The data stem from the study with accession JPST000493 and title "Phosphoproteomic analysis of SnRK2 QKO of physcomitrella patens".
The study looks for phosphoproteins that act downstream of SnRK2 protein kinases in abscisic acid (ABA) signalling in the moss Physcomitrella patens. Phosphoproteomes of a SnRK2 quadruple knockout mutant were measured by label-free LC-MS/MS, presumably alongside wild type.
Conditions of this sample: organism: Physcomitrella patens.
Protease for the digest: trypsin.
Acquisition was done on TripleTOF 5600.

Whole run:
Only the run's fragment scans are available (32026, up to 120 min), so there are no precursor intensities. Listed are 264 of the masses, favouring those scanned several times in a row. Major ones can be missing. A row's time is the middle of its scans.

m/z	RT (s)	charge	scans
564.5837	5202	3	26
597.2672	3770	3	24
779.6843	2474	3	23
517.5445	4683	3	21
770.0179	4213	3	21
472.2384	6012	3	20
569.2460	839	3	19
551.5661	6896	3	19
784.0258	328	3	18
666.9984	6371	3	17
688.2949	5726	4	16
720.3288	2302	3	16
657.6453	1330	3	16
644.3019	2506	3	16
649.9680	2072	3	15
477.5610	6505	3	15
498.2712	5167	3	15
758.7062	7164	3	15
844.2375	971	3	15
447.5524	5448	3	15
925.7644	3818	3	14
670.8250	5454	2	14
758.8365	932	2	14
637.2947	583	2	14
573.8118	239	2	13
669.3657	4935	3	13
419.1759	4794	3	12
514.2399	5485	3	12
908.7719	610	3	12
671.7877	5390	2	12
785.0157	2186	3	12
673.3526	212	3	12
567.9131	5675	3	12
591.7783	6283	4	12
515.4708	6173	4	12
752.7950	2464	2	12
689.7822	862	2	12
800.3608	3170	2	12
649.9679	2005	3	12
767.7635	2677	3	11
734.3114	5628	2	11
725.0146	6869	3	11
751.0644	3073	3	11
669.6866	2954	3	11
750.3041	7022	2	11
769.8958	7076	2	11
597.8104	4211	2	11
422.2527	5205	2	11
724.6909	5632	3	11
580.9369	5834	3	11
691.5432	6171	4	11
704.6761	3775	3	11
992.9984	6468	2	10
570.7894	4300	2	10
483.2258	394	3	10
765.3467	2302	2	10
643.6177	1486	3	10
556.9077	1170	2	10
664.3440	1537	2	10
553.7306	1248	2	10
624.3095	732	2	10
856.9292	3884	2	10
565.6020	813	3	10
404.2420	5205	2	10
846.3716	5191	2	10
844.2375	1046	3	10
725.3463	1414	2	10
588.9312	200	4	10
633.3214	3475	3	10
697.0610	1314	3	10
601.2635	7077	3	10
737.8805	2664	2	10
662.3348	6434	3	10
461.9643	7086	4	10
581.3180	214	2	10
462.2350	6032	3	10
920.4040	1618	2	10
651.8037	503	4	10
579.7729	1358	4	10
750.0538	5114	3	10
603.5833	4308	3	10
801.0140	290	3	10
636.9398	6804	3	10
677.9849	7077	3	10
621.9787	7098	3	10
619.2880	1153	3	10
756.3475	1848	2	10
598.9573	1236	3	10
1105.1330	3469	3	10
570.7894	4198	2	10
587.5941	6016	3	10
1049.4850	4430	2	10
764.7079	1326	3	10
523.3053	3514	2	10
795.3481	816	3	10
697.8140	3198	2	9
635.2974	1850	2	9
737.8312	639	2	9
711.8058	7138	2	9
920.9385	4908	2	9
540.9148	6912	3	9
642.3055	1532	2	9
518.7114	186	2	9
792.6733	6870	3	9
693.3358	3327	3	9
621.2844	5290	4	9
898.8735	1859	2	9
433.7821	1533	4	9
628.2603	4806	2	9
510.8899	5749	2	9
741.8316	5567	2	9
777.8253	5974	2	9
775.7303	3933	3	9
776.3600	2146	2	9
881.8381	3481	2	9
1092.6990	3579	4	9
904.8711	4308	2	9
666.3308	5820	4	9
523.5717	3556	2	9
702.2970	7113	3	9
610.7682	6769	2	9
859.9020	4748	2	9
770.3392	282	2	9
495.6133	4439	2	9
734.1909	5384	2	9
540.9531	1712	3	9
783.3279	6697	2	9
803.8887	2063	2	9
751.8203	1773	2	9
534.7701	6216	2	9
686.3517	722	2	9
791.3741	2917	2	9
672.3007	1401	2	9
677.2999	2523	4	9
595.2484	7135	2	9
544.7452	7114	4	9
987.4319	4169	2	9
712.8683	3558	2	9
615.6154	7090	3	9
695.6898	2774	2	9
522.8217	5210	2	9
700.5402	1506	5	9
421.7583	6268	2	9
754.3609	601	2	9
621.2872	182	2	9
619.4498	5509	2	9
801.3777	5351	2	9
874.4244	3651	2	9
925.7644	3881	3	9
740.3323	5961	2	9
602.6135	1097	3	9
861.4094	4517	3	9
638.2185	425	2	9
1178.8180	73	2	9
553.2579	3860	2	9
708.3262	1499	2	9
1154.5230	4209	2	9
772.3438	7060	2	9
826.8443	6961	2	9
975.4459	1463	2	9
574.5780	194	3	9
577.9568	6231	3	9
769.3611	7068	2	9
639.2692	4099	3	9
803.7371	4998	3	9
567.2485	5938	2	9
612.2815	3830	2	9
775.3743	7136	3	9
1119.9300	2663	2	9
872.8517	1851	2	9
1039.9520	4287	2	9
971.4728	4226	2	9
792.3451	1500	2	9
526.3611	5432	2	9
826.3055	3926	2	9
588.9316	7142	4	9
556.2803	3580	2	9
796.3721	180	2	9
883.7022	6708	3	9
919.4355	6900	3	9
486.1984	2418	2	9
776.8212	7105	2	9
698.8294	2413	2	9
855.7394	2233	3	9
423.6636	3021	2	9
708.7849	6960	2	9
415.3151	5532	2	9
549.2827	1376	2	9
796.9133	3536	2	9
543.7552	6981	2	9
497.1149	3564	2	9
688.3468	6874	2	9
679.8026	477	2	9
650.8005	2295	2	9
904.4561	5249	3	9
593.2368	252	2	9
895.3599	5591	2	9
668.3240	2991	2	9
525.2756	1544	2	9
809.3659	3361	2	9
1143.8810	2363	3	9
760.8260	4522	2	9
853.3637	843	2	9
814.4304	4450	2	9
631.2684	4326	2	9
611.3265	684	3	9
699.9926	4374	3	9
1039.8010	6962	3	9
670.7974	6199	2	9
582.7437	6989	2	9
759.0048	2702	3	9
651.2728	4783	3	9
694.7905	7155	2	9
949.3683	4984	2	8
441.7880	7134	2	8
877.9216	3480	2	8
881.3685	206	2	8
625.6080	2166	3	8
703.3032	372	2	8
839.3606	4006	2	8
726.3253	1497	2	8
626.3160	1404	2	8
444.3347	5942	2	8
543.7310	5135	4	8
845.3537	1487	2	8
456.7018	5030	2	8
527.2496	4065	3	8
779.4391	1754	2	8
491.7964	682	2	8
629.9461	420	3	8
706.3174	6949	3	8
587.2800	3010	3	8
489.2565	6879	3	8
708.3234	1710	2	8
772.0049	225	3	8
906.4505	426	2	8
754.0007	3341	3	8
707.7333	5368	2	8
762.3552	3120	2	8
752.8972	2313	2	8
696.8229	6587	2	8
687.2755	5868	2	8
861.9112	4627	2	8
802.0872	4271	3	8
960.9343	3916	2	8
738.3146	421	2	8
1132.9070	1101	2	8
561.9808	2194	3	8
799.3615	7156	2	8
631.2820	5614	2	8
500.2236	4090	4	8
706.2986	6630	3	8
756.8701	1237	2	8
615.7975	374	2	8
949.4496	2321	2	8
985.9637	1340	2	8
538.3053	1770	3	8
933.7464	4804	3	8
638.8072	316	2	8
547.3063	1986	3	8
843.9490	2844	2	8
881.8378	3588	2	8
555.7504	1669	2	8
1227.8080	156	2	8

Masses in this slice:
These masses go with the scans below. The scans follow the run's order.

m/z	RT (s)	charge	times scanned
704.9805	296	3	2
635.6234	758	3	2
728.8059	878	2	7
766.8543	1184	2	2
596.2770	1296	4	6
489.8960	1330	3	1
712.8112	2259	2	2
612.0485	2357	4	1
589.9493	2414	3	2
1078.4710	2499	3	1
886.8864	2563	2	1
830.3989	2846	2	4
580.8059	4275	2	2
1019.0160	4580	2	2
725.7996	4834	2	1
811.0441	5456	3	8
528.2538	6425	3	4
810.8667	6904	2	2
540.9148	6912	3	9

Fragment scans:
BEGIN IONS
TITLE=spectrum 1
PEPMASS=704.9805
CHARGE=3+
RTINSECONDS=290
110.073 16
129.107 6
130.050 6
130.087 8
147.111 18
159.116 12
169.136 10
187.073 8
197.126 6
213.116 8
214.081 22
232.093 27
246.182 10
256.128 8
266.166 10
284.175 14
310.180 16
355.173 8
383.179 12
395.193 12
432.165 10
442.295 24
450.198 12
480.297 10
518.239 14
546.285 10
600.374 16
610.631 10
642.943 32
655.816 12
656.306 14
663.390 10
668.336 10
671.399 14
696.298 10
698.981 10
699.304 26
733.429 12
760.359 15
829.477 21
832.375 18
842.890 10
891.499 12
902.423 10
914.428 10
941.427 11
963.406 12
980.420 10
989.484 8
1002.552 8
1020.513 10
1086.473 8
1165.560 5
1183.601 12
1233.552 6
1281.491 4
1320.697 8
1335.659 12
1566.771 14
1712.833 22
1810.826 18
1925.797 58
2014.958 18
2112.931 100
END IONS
Top candidate: SGSAFGSTHYESAALS[Phospho]PVHK (highly likely)
Peak annotations: 110.073 imm H, 130.087 y1-NH3, 147.111 y1, 214.081 b3-H2O, 232.093 b3, 284.175 y2, 450.198 b5, 480.297 y4, 698.981 precursor-H2O+++, 699.304 precursor-NH3+++, 733.429 y7-H3PO4, 760.359 y13++, 832.375 b9, 891.499 y9-H3PO4, 941.427 y17++, 989.484 y9, 1183.601 y11-H3PO4, 1712.833 y16-H3PO4, 1810.826 y16

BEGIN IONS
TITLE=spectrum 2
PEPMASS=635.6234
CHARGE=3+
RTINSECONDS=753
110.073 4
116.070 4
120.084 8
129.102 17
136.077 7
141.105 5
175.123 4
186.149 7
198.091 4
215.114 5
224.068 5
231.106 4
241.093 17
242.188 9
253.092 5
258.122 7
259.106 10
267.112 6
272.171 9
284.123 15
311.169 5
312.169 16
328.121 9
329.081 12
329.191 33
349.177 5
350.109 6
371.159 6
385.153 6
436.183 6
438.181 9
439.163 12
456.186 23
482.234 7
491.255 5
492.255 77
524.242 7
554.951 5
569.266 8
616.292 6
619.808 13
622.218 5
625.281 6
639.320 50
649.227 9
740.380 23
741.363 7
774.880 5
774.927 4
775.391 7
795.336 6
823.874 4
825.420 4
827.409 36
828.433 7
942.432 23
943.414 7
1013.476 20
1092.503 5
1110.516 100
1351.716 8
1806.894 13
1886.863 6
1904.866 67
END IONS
Top candidate: SGNS[Phospho]GALKPADSTFYGPR (highly likely) / S[Phospho]GNSGALKPADSTFYGPR (less likely)
The peaks do not settle the modification site.
Peak annotations (best match): 136.077 imm Y, 231.106 a3, 241.093 b3-H2O, 242.188 int(LK), 259.106 b3, 272.171 y2, 284.123 int(PAD), 312.169 y3-NH3, 328.121 b4-H3PO4, 329.191 y3, 385.153 b5-H3PO4, 438.181 b9-NH3++, 456.186 b6-H3PO4, 492.255 y4, 569.266 b7-H3PO4, 619.808 y11++, 639.320 y5, 649.227 b7-H2O, 740.380 y6, 774.880 y15-H3PO4++, 795.336 b8, 823.874 y15++, 827.409 y7, 942.432 y8, 1013.476 y9, 1092.503 y10-H2O, 1110.516 y10, 1351.716 y12

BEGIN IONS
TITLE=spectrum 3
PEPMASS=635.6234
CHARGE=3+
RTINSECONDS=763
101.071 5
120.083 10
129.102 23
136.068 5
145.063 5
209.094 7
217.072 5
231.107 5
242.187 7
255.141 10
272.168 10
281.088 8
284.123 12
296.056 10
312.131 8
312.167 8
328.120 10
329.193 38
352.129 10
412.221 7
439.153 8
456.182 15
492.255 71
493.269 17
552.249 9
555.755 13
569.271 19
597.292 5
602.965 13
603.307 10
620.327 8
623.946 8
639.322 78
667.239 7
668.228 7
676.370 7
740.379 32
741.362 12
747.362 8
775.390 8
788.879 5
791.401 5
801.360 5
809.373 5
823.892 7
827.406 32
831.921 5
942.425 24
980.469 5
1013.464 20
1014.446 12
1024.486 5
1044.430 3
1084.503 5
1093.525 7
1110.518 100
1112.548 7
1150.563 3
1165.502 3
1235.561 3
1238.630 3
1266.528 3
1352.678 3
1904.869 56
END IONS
Same precursor as scan 2 and at about the same time. Shared peaks include that scan's y4, y5, y6, y7, y8, y9, y10 and y15++.
Top candidate: SGNS[Phospho]GALKPADSTFYGPR (highly likely)
Peak annotations: 120.083 imm F, 145.063 b2, 231.107 a3, 242.187 int(LK), 255.141 y2-NH3, 272.168 y2, 284.123 int(PAD), 312.167 y3-NH3, 328.120 b4-H3PO4, 329.193 y3, 412.221 int(KPAD), 456.182 b6-H3PO4, 492.255 y4, 555.755 y10++, 569.271 b7-H3PO4, 602.965 precursor-H3PO4+++, 639.322 y5, 667.239 b7, 740.379 y6, 823.892 y15++, 827.406 y7, 831.921 y16-H3PO4++, 942.425 y8, 980.469 b11-H3PO4, 1013.464 y9, 1110.518 y10, 1165.502 b12, 1238.630 y11, 1266.528 b13

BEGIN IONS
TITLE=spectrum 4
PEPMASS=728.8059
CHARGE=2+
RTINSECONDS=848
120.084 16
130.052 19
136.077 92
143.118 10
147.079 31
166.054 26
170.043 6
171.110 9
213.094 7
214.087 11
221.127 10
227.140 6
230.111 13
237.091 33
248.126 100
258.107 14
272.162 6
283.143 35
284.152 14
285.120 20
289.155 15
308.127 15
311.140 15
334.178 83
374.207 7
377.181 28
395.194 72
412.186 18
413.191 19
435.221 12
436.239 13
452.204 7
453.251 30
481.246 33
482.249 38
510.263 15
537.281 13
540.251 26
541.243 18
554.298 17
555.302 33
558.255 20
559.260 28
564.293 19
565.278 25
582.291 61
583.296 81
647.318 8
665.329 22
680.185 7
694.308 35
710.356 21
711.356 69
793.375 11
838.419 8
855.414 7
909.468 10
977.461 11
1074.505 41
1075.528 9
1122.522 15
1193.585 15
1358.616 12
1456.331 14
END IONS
Top candidate: SGS[Phospho]APPSVEGSLAAM[Oxidation] (more likely than not) / S[Phospho]GSAPPSVEGSLAAM[Oxidation] (less likely) / SGSAPPS[Phospho]VEGSLAAM[Oxidation] (less likely)
The peaks do not settle the modification site.
Peak annotations (best match): 166.054 y1, 237.091 y2, 285.120 b4-H3PO4, 308.127 y3, 665.329 b8-H3PO4, 694.308 y7, 793.375 y8, 977.461 y10, 1074.505 y11, 1122.522 b13-H3PO4, 1193.585 b14-H3PO4

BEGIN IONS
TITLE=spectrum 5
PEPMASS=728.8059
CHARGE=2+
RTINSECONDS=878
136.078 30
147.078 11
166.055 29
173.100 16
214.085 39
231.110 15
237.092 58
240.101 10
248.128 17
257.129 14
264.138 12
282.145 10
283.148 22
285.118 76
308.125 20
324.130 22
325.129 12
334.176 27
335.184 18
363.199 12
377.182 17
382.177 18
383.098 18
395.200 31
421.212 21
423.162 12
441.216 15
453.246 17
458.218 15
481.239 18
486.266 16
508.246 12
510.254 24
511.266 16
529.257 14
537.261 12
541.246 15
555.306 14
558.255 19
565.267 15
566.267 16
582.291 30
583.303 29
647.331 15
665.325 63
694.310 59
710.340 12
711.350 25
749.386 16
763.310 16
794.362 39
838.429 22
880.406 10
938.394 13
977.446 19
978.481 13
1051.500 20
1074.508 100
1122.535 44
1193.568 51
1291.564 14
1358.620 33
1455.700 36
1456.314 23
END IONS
Top candidate: S[Phospho]GSAPPSVEGSLAAM[Oxidation] (about even) / SGS[Phospho]APPSVEGSLAAM[Oxidation] (about even)
The peaks do not settle the modification site.
Peak annotations (best match): 166.055 y1, 214.085 b3-H3PO4, 237.092 y2, 282.145 int(PPS), 285.118 b4-H3PO4, 308.125 y3, 382.177 b5-H3PO4, 383.098 b4, 421.212 y4, 508.246 y5, 510.254 int(PPSVE), 565.267 y6, 566.267 b7-H3PO4, 665.325 b8-H3PO4, 694.310 y7, 763.310 b8, 794.362 b9-H3PO4, 880.406 y9, 1051.500 b12-H3PO4, 1074.508 y11, 1122.535 b13-H3PO4, 1193.568 b14-H3PO4, 1291.564 b14

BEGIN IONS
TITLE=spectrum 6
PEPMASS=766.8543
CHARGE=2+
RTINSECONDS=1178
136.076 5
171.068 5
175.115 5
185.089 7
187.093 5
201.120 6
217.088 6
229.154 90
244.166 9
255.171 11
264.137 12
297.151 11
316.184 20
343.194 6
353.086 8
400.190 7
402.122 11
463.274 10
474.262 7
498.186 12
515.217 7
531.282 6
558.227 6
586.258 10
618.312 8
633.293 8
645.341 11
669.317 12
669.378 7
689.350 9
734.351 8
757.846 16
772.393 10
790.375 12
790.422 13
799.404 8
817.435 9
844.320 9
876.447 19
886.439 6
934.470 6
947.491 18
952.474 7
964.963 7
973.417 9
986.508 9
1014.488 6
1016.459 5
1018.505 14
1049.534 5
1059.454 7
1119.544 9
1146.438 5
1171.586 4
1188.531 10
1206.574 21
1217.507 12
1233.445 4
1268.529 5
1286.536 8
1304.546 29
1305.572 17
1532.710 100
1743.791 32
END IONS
Top candidate: GQS[Phospho]PPPVTASGSASPL (almost certain)
Peak annotations: 229.154 y2, 316.184 y3, 353.086 b3, 474.262 y5, 531.282 y6, 618.312 y7, 645.341 b7-H3PO4, 689.350 y8, 757.846 precursor-H2O++, 772.393 y9-H2O, 817.435 b9-H3PO4, 986.508 y11, 1059.454 b11, 1119.544 b13-H3PO4, 1206.574 b14-H3PO4, 1217.507 b13, 1286.536 b14-H2O, 1304.546 b14

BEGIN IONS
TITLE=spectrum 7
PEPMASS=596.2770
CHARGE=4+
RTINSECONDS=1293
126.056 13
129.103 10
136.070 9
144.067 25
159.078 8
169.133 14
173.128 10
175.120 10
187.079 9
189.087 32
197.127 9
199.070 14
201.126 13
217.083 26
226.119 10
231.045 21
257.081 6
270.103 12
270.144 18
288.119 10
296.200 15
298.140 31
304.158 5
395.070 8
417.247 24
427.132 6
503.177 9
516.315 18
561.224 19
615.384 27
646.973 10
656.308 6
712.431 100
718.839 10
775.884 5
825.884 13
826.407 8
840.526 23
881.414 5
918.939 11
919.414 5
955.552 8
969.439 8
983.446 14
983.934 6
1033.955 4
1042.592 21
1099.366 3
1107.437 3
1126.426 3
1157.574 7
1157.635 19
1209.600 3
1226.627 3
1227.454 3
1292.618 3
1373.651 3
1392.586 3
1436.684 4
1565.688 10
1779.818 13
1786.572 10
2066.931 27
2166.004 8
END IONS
Top candidate: DTVTGETLC[Glutathione]DSDKPVVLER (highly likely)
Peak annotations: 159.078 int(TG), 169.133 int(PV-CO), 175.120 y1, 189.087 a2, 197.127 int(PV), 199.070 b2-H2O, 217.083 b2, 288.119 int(TGE), 298.140 b3-H2O, 304.158 y2, 417.247 y3, 516.315 y4, 615.384 y5, 712.431 y6, 840.526 y7, 881.414 y13-H2O++, 955.552 y8, 983.446 y15++, 1033.955 y16++, 1042.592 y9, 1157.635 y10, 1565.688 y11, 1779.818 y13, 2066.931 y16, 2166.004 y17

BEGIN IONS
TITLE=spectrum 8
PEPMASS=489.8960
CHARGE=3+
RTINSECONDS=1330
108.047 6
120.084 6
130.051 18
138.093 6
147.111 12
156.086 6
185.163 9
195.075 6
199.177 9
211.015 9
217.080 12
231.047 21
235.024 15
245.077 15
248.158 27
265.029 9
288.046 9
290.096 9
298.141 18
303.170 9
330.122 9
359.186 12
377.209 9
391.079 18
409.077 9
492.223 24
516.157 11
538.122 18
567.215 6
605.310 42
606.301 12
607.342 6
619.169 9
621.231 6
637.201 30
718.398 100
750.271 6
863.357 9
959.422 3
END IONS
Top candidate: EC[Glutathione]VILIDETK (highly likely)
Peak annotations: 147.111 y1, 217.080 int(DE-CO), 245.077 int(DE), 248.158 y2, 359.186 y3-H2O, 377.209 y3, 492.223 y4, 538.122 b2, 605.310 y5, 619.169 b3-H2O, 621.231 int(C[Glutathione]VI), 637.201 b3, 718.398 y6, 750.271 b4, 863.357 b5

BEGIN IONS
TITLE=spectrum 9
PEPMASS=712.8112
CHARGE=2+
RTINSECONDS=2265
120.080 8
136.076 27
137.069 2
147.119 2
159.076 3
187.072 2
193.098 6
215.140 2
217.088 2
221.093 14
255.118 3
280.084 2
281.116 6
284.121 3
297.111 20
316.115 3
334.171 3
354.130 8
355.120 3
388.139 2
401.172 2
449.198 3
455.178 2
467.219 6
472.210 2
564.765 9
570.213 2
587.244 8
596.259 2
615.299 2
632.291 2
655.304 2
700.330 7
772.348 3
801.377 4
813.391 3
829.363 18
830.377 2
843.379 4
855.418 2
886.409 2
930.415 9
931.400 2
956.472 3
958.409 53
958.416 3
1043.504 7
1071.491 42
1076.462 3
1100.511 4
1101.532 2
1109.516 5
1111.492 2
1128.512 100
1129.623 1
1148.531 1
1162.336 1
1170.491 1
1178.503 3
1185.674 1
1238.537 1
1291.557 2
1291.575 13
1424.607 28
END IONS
Top candidate: DAEDRLEELGYD (almost certain)
Peak annotations: 136.076 imm Y, 159.076 a2, 187.072 b2, 193.098 int(GY-CO), 221.093 int(GY), 297.111 y2, 316.115 b3, 354.130 y3, 449.198 y4-H2O, 467.219 y4, 564.765 b10++, 570.213 b5-NH3, 587.244 b5, 596.259 y5, 655.304 y11++, 700.330 b6, 801.377 a7, 829.363 b7, 930.415 a8, 958.409 b8, 1043.504 a9, 1071.491 b9, 1109.516 y9, 1111.492 b10-NH3, 1128.512 b10, 1238.537 y10, 1291.575 b11

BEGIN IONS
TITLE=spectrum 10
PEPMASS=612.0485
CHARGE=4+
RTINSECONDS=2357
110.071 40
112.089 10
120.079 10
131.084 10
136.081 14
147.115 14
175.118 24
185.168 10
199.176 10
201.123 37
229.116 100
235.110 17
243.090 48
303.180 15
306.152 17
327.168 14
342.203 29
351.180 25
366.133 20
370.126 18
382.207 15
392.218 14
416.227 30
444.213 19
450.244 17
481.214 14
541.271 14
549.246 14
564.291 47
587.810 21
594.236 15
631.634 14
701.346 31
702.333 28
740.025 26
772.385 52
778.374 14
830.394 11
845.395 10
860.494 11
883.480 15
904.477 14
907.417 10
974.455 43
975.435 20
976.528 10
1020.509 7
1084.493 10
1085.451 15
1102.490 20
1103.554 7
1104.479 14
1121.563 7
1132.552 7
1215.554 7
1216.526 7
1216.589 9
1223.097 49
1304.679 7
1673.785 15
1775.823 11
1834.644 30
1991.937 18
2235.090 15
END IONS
Top candidate: IDLLVDRTS[Phospho]HLQSDAHNFQR (more likely than not) / IDLLVDRT[Phospho]SHLQSDAHNFQR (less likely)
The peaks do not settle the modification site.
Peak annotations (best match): 110.071 imm H, 120.079 imm F, 175.118 y1, 201.123 a2, 229.116 b2, 303.180 y2, 342.203 b3, 351.180 y5++, 444.213 y7++, 450.244 y3, 564.291 y4, 701.346 y5, 772.385 y6, 974.455 y8, 1084.493 y9-H2O, 1102.490 y9, 1673.785 b14

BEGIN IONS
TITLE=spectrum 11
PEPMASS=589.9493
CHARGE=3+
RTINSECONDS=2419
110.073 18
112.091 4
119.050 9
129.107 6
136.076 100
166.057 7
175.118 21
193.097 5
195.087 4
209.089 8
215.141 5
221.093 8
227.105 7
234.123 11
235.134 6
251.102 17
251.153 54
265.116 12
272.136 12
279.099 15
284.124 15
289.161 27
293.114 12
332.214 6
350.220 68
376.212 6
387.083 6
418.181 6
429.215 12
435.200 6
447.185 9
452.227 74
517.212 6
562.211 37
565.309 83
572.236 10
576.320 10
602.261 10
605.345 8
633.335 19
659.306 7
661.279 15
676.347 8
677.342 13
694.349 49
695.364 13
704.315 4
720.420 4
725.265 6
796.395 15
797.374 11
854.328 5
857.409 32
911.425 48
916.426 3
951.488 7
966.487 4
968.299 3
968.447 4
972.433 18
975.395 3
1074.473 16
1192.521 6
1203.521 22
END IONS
Top candidate: IHVPEGYDYELYNR (almost certain)
Peak annotations: 110.073 imm H, 136.076 imm Y, 175.118 y1, 193.097 int(GY-CO), 221.093 int(GY), 251.153 b2, 265.116 int(YE-CO), 272.136 y2-NH3, 284.124 int(PEG), 289.161 y2, 293.114 int(YE), 332.214 b3-H2O, 350.220 b3, 429.215 y6++, 435.200 y3-NH3, 447.185 int(PEGY), 452.227 y3, 562.211 int(PEGYD), 565.309 y4, 576.320 b5, 602.261 b10++, 633.335 b6, 661.279 y10++, 676.347 y5-H2O, 694.349 y5, 796.395 b7, 797.374 b13++, 857.409 y6, 911.425 b8, 972.433 y7, 1074.473 b9, 1192.521 y9, 1203.521 b10

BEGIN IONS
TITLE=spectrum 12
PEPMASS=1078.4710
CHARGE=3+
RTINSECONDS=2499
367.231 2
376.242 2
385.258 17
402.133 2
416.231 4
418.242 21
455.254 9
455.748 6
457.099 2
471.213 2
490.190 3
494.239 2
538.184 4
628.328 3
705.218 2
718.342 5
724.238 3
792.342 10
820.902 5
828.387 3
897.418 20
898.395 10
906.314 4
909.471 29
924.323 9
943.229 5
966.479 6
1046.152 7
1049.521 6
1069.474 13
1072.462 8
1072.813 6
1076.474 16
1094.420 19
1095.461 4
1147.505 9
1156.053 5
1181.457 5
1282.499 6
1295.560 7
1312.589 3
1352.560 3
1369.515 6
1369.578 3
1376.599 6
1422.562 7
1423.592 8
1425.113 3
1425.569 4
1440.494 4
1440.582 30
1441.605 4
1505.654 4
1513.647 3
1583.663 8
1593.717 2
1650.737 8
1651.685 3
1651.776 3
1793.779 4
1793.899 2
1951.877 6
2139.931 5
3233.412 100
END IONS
Top candidate: SM[Oxidation]GSTDEEAGLSTSAPLSTTM[Oxidation]AS[Phospho]PPSGGEPLR (highly likely)
Peak annotations: 385.258 y3, 628.328 y6, 724.238 b7, 792.342 y15++, 897.418 y17++, 906.314 b9-H2O, 909.471 y9, 924.323 b9, 1049.521 y11-H3PO4, 1072.462 precursor-H2O+++, 1076.474 y10, 1094.420 b11, 1147.505 y11, 1181.457 b12, 1282.499 b13, 1369.515 b14, 1422.562 b15-H2O, 1440.582 b15, 1583.663 y15, 1650.737 b17, 1793.779 y17, 1951.877 y19, 2139.931 y21

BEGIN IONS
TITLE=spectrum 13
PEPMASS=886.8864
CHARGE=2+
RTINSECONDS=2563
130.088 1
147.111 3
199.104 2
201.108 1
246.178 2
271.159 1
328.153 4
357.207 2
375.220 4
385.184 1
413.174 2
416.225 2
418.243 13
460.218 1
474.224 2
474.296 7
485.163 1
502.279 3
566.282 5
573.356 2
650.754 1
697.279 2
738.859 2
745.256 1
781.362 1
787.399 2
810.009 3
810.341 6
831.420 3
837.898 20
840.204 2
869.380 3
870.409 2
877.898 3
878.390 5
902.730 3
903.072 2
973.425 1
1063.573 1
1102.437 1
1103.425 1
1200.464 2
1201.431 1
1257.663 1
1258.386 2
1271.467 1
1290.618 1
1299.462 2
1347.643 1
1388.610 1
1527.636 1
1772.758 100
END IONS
Top candidate: TPEGGAS[Phospho]DEEFVVEVK (almost certain)
Peak annotations: 130.088 y1-NH3, 147.111 y1, 199.104 b2, 246.178 y2, 328.153 b3, 357.207 y3-H2O, 375.220 y3, 474.296 y4, 573.356 y5, 697.279 b8-H3PO4, 837.898 precursor-H3PO4++, 1102.437 b11-H3PO4, 1271.467 a12, 1290.618 y12-H3PO4, 1299.462 b12, 1347.643 y13-H3PO4

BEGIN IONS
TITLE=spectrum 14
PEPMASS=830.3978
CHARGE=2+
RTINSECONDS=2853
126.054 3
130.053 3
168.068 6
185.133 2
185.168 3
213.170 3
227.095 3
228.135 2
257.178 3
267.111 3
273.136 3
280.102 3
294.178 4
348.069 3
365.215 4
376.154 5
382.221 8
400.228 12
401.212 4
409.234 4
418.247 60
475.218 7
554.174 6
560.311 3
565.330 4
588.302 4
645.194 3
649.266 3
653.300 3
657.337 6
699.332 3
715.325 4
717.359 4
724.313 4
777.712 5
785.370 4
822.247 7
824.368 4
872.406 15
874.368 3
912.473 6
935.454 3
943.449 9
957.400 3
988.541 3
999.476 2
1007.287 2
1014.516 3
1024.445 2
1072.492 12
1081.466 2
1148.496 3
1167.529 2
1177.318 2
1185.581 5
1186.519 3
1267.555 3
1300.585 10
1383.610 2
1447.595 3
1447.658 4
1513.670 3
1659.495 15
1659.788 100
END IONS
Top candidate: LVM[Oxidation]DLEASQYEAFK (more likely than not) / LVM[Oxidation]DLESAQYEAFK (less likely)
Another sequence also explains some of the peaks.
Peak annotations (best match): 185.168 a2, 294.178 y2, 365.215 y3, 376.154 int(M[Oxidation]DL), 475.218 b4, 560.311 a5, 588.302 b5, 657.337 y5, 699.332 b6-H2O, 715.325 y12-H2O++, 717.359 b6, 724.313 y12++, 785.370 y6, 872.406 y7, 943.449 y8, 1072.492 y9, 1185.581 y10, 1300.585 y11, 1447.658 y12, 1513.670 b13, 1659.788 precursor

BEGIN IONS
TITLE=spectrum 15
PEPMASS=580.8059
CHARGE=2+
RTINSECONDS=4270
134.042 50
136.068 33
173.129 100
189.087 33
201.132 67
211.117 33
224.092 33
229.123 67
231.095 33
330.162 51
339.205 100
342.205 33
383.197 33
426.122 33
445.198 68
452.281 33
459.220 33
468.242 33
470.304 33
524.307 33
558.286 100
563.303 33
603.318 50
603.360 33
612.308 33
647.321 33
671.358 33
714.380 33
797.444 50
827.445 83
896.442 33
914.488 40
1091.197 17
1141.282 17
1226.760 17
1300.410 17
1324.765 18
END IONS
Top candidate: LDTEVIGVSID (almost certain)
Peak annotations: 134.042 y1, 330.162 b3, 558.286 b5, 671.358 b6, 827.445 b8, 914.488 b9

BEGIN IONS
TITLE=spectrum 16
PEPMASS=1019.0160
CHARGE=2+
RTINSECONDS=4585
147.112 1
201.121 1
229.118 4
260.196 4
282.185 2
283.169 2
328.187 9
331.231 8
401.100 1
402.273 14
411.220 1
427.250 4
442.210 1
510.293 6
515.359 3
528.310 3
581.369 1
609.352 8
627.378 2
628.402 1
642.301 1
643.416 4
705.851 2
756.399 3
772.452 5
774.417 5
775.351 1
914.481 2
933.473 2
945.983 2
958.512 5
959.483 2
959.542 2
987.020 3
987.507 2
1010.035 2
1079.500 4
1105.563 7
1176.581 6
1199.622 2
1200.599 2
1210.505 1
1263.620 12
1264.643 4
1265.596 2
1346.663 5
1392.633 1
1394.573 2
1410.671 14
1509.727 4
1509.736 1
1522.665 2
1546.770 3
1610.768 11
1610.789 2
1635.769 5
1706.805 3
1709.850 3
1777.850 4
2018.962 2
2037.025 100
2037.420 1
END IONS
Top candidate: DLVVTVM[Oxidation]SAM[Oxidation]GEEQIAALK (almost certain)
Peak annotations: 147.112 y1, 201.121 a2, 229.118 b2, 260.196 y2, 328.187 b3, 331.231 y3, 402.273 y4, 427.250 b4, 510.293 b5-H2O, 515.359 y5, 528.310 b5, 609.352 b6-H2O, 627.378 b6, 643.416 y6, 756.399 b7-H2O, 772.452 y7, 774.417 b7, 914.481 b9-H2O, 958.512 y9, 987.020 precursor-CH4SO++, 1079.500 b10, 1105.563 y10, 1176.581 y11, 1199.622 y12-CH4SO, 1263.620 y12, 1265.596 b12, 1346.663 y13-CH4SO, 1392.633 y13-H2O, 1410.671 y13, 1509.727 y14, 1522.665 b14, 1546.770 y15-CH4SO, 1610.768 y15, 1635.769 b15, 1706.805 b16, 1709.850 y16, 1777.850 b17, 2037.025 precursor

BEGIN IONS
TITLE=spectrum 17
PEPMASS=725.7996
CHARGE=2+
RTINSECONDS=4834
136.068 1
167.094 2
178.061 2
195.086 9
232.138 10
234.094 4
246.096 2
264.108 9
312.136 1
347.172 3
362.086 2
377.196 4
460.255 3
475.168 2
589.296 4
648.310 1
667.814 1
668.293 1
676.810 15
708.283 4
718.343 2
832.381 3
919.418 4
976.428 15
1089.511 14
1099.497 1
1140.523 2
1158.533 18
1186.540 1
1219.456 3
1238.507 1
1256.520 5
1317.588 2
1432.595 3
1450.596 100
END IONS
Top candidate: GHS[Phospho]LGSNEELDGR (almost certain)
Peak annotations: 167.094 a2, 195.086 b2, 232.138 y2, 264.108 b3-H3PO4, 347.172 y3, 362.086 b3, 377.196 b4-H3PO4, 460.255 y4, 475.168 b4, 589.296 y5, 648.310 y12-H3PO4++, 676.810 precursor-H3PO4++, 718.343 y6, 832.381 y7, 919.418 y8, 976.428 y9, 1089.511 y10, 1158.533 y11-H3PO4, 1219.456 b11, 1238.507 y11-H2O, 1256.520 y11, 1450.596 precursor

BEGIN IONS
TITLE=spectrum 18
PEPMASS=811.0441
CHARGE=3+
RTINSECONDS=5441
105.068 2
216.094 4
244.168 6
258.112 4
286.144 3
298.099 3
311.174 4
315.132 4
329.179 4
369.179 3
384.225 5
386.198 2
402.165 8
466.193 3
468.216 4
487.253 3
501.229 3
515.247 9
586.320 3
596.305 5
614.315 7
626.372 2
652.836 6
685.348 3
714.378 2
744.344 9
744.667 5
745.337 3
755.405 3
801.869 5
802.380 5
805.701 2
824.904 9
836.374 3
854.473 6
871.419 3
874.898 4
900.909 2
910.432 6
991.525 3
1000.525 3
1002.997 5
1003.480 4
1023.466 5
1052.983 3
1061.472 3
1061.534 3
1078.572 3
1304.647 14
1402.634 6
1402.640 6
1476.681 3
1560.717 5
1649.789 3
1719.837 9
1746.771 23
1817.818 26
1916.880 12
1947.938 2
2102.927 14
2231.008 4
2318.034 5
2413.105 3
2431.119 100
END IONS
Top candidate: ISQGEVAGEASPESHVENKAS[Phospho]PK (almost certain)
Peak annotations: 244.168 y2, 311.174 b3-H2O, 315.132 int(QGE), 329.179 b3, 369.179 b4-NH3, 384.225 y4-H3PO4, 386.198 b4, 402.165 int(SQGE), 468.216 y8-NH3++, 487.253 a5, 515.247 b5, 586.320 a6, 596.305 b6-H2O, 614.315 b6, 626.372 y6-H3PO4, 652.836 y12-H3PO4++, 685.348 b7, 745.337 y13++, 755.405 y7-H3PO4, 824.904 y16-H3PO4++, 836.374 y15-H2O++, 854.473 y8-H3PO4, 871.419 b9, 900.909 y17-NH3++, 991.525 y9-H3PO4, 1002.997 y20-H3PO4++, 1023.466 y19++, 1078.572 y10-H3PO4, 1304.647 y12-H3PO4, 1402.634 y12, 1560.717 y14, 1719.837 y17-H3PO4, 1746.771 y16, 1817.818 y17, 1916.880 y18, 1947.938 y19-H3PO4, 2102.927 y20, 2231.008 y21, 2318.034 y22, 2431.119 precursor

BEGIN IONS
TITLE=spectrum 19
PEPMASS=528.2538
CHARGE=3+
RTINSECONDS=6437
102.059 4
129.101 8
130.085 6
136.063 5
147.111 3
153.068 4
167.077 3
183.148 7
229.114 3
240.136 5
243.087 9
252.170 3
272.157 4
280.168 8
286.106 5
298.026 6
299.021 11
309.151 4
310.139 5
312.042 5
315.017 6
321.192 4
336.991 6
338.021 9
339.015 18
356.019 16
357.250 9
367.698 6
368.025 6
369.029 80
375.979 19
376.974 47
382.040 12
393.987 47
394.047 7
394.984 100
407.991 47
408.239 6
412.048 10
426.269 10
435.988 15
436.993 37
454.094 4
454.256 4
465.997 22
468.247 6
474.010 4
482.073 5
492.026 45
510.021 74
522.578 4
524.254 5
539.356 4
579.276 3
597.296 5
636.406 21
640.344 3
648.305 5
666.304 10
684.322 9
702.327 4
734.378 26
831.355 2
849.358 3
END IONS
Top candidate: EKVEESM[Oxidation]PLS[Phospho]PLK (highly likely)
Peak annotations: 129.101 y1-H2O, 130.085 y1-NH3, 147.111 y1, 240.136 b2-H2O, 357.250 y3, 367.698 y6++, 426.269 y4-H3PO4, 468.247 b4-H2O, 522.578 precursor-NH3+++, 524.254 y4, 539.356 y5-H3PO4, 597.296 b5-H2O, 636.406 y6-H3PO4, 684.322 b6-H2O, 702.327 b6, 734.378 y6, 831.355 b7-H2O, 849.358 b7

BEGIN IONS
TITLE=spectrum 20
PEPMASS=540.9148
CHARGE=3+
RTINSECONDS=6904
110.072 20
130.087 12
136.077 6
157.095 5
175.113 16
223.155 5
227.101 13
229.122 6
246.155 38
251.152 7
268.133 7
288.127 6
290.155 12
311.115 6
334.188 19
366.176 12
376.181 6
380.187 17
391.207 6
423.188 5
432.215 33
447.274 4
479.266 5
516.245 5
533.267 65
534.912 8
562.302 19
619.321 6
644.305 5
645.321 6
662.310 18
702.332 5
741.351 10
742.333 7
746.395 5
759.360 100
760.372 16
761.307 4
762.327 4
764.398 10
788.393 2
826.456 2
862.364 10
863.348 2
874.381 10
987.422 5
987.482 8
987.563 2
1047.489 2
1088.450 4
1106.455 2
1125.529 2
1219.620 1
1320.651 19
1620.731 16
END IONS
Top candidate: TTT[Phospho]IHIDPETGEAR (about even) / T[Phospho]TTIHIDPETGEAR (less likely) / TT[Phospho]TIHIDPETGEAR (less likely)
The peaks do not settle the modification site.
Peak annotations (best match): 110.072 imm H, 227.101 int(PE), 246.155 y2, 366.176 int(HID), 380.187 y7++, 432.215 y4, 516.245 y5-NH3, 533.267 y5, 534.912 precursor-H2O+++, 619.321 y11++, 644.305 y6-H2O, 662.310 y6, 741.351 y7-H2O, 742.333 y7-NH3, 759.360 y7, 764.398 b7-H3PO4, 862.364 b7, 874.381 y8, 987.482 y9, 1088.450 b9, 1219.620 y11-H2O, 1320.651 y12-H3PO4

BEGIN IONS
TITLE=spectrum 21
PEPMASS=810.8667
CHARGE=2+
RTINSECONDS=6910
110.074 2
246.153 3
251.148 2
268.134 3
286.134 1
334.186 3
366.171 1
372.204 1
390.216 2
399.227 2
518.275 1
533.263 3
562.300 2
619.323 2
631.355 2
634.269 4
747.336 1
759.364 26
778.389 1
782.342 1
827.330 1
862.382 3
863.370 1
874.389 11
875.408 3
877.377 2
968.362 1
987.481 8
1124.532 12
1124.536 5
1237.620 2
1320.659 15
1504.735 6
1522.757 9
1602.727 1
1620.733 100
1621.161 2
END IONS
Top candidate: TTT[Phospho]IHIDPETGEAR (about even) / T[Phospho]TTIHIDPETGEAR (less likely) / TT[Phospho]TIHIDPETGEAR (less likely)
The peaks do not settle the modification site.
Peak annotations (best match): 110.074 imm H, 246.153 y2, 286.134 b3-H3PO4, 399.227 b4-H3PO4, 533.263 y5, 619.323 y11++, 634.269 b5, 747.336 b6, 759.364 y7, 862.382 b7, 874.389 y8, 987.481 y9, 1124.532 y10, 1237.620 y11, 1320.659 y12-H3PO4, 1620.733 precursor

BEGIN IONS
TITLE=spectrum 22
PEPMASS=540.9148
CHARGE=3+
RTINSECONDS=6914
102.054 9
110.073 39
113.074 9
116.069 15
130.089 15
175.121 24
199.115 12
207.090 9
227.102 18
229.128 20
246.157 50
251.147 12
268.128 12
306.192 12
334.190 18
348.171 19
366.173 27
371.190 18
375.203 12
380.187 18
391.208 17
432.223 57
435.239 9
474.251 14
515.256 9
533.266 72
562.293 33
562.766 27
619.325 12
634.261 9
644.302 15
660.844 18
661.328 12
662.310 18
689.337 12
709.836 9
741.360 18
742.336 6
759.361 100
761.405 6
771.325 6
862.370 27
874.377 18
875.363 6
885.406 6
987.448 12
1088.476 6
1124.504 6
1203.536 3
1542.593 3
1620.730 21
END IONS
Top candidate: TTT[Phospho]IHIDPETGEAR (about even) / TT[Phospho]TIHIDPETGEAR (less likely) / T[Phospho]TTIHIDPETGEAR (less likely)
The peaks do not settle the modification site.
Peak annotations (best match): 102.054 imm E, 110.073 imm H, 175.121 y1, 227.102 int(PE), 229.128 y2-NH3, 246.157 y2, 375.203 y3, 380.187 y7++, 432.223 y4, 515.256 y5-H2O, 533.266 y5, 562.766 y10++, 634.261 b5, 644.302 y6-H2O, 662.310 y6, 741.360 y7-H2O, 742.336 y7-NH3, 759.361 y7, 862.370 b7, 874.377 y8, 1088.476 b9, 1620.730 precursor

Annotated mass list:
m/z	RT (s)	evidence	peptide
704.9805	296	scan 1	SGSAFGSTHYESAALS[Phospho]PVHK
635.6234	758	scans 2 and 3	SGNS[Phospho]GALKPADSTFYGPR
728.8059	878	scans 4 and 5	SGS[Phospho]APPSVEGSLAAM[Oxidation] (site uncertain)
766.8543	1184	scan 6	GQS[Phospho]PPPVTASGSASPL
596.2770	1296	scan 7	DTVTGETLC[Glutathione]DSDKPVVLER
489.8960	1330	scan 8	EC[Glutathione]VILIDETK
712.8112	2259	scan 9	DAEDRLEELGYD
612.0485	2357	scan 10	IDLLVDRTS[Phospho]HLQSDAHNFQR (site uncertain)
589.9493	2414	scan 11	IHVPEGYDYELYNR
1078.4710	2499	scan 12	SM[Oxidation]GSTDEEAGLSTSAPLSTTM[Oxidation]AS[Phospho]PPSGGEPLR
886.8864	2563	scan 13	TPEGGAS[Phospho]DEEFVVEVK
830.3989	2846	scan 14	LVM[Oxidation]DLEASQYEAFK (uncertain)
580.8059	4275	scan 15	LDTEVIGVSID
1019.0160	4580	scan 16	DLVVTVM[Oxidation]SAM[Oxidation]GEEQIAALK
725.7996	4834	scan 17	GHS[Phospho]LGSNEELDGR
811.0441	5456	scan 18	ISQGEVAGEASPESHVENKAS[Phospho]PK
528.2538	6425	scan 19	EKVEESM[Oxidation]PLS[Phospho]PLK
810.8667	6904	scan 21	TTT[Phospho]IHIDPETGEAR (site uncertain)
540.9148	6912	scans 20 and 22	TTT[Phospho]IHIDPETGEAR (site uncertain)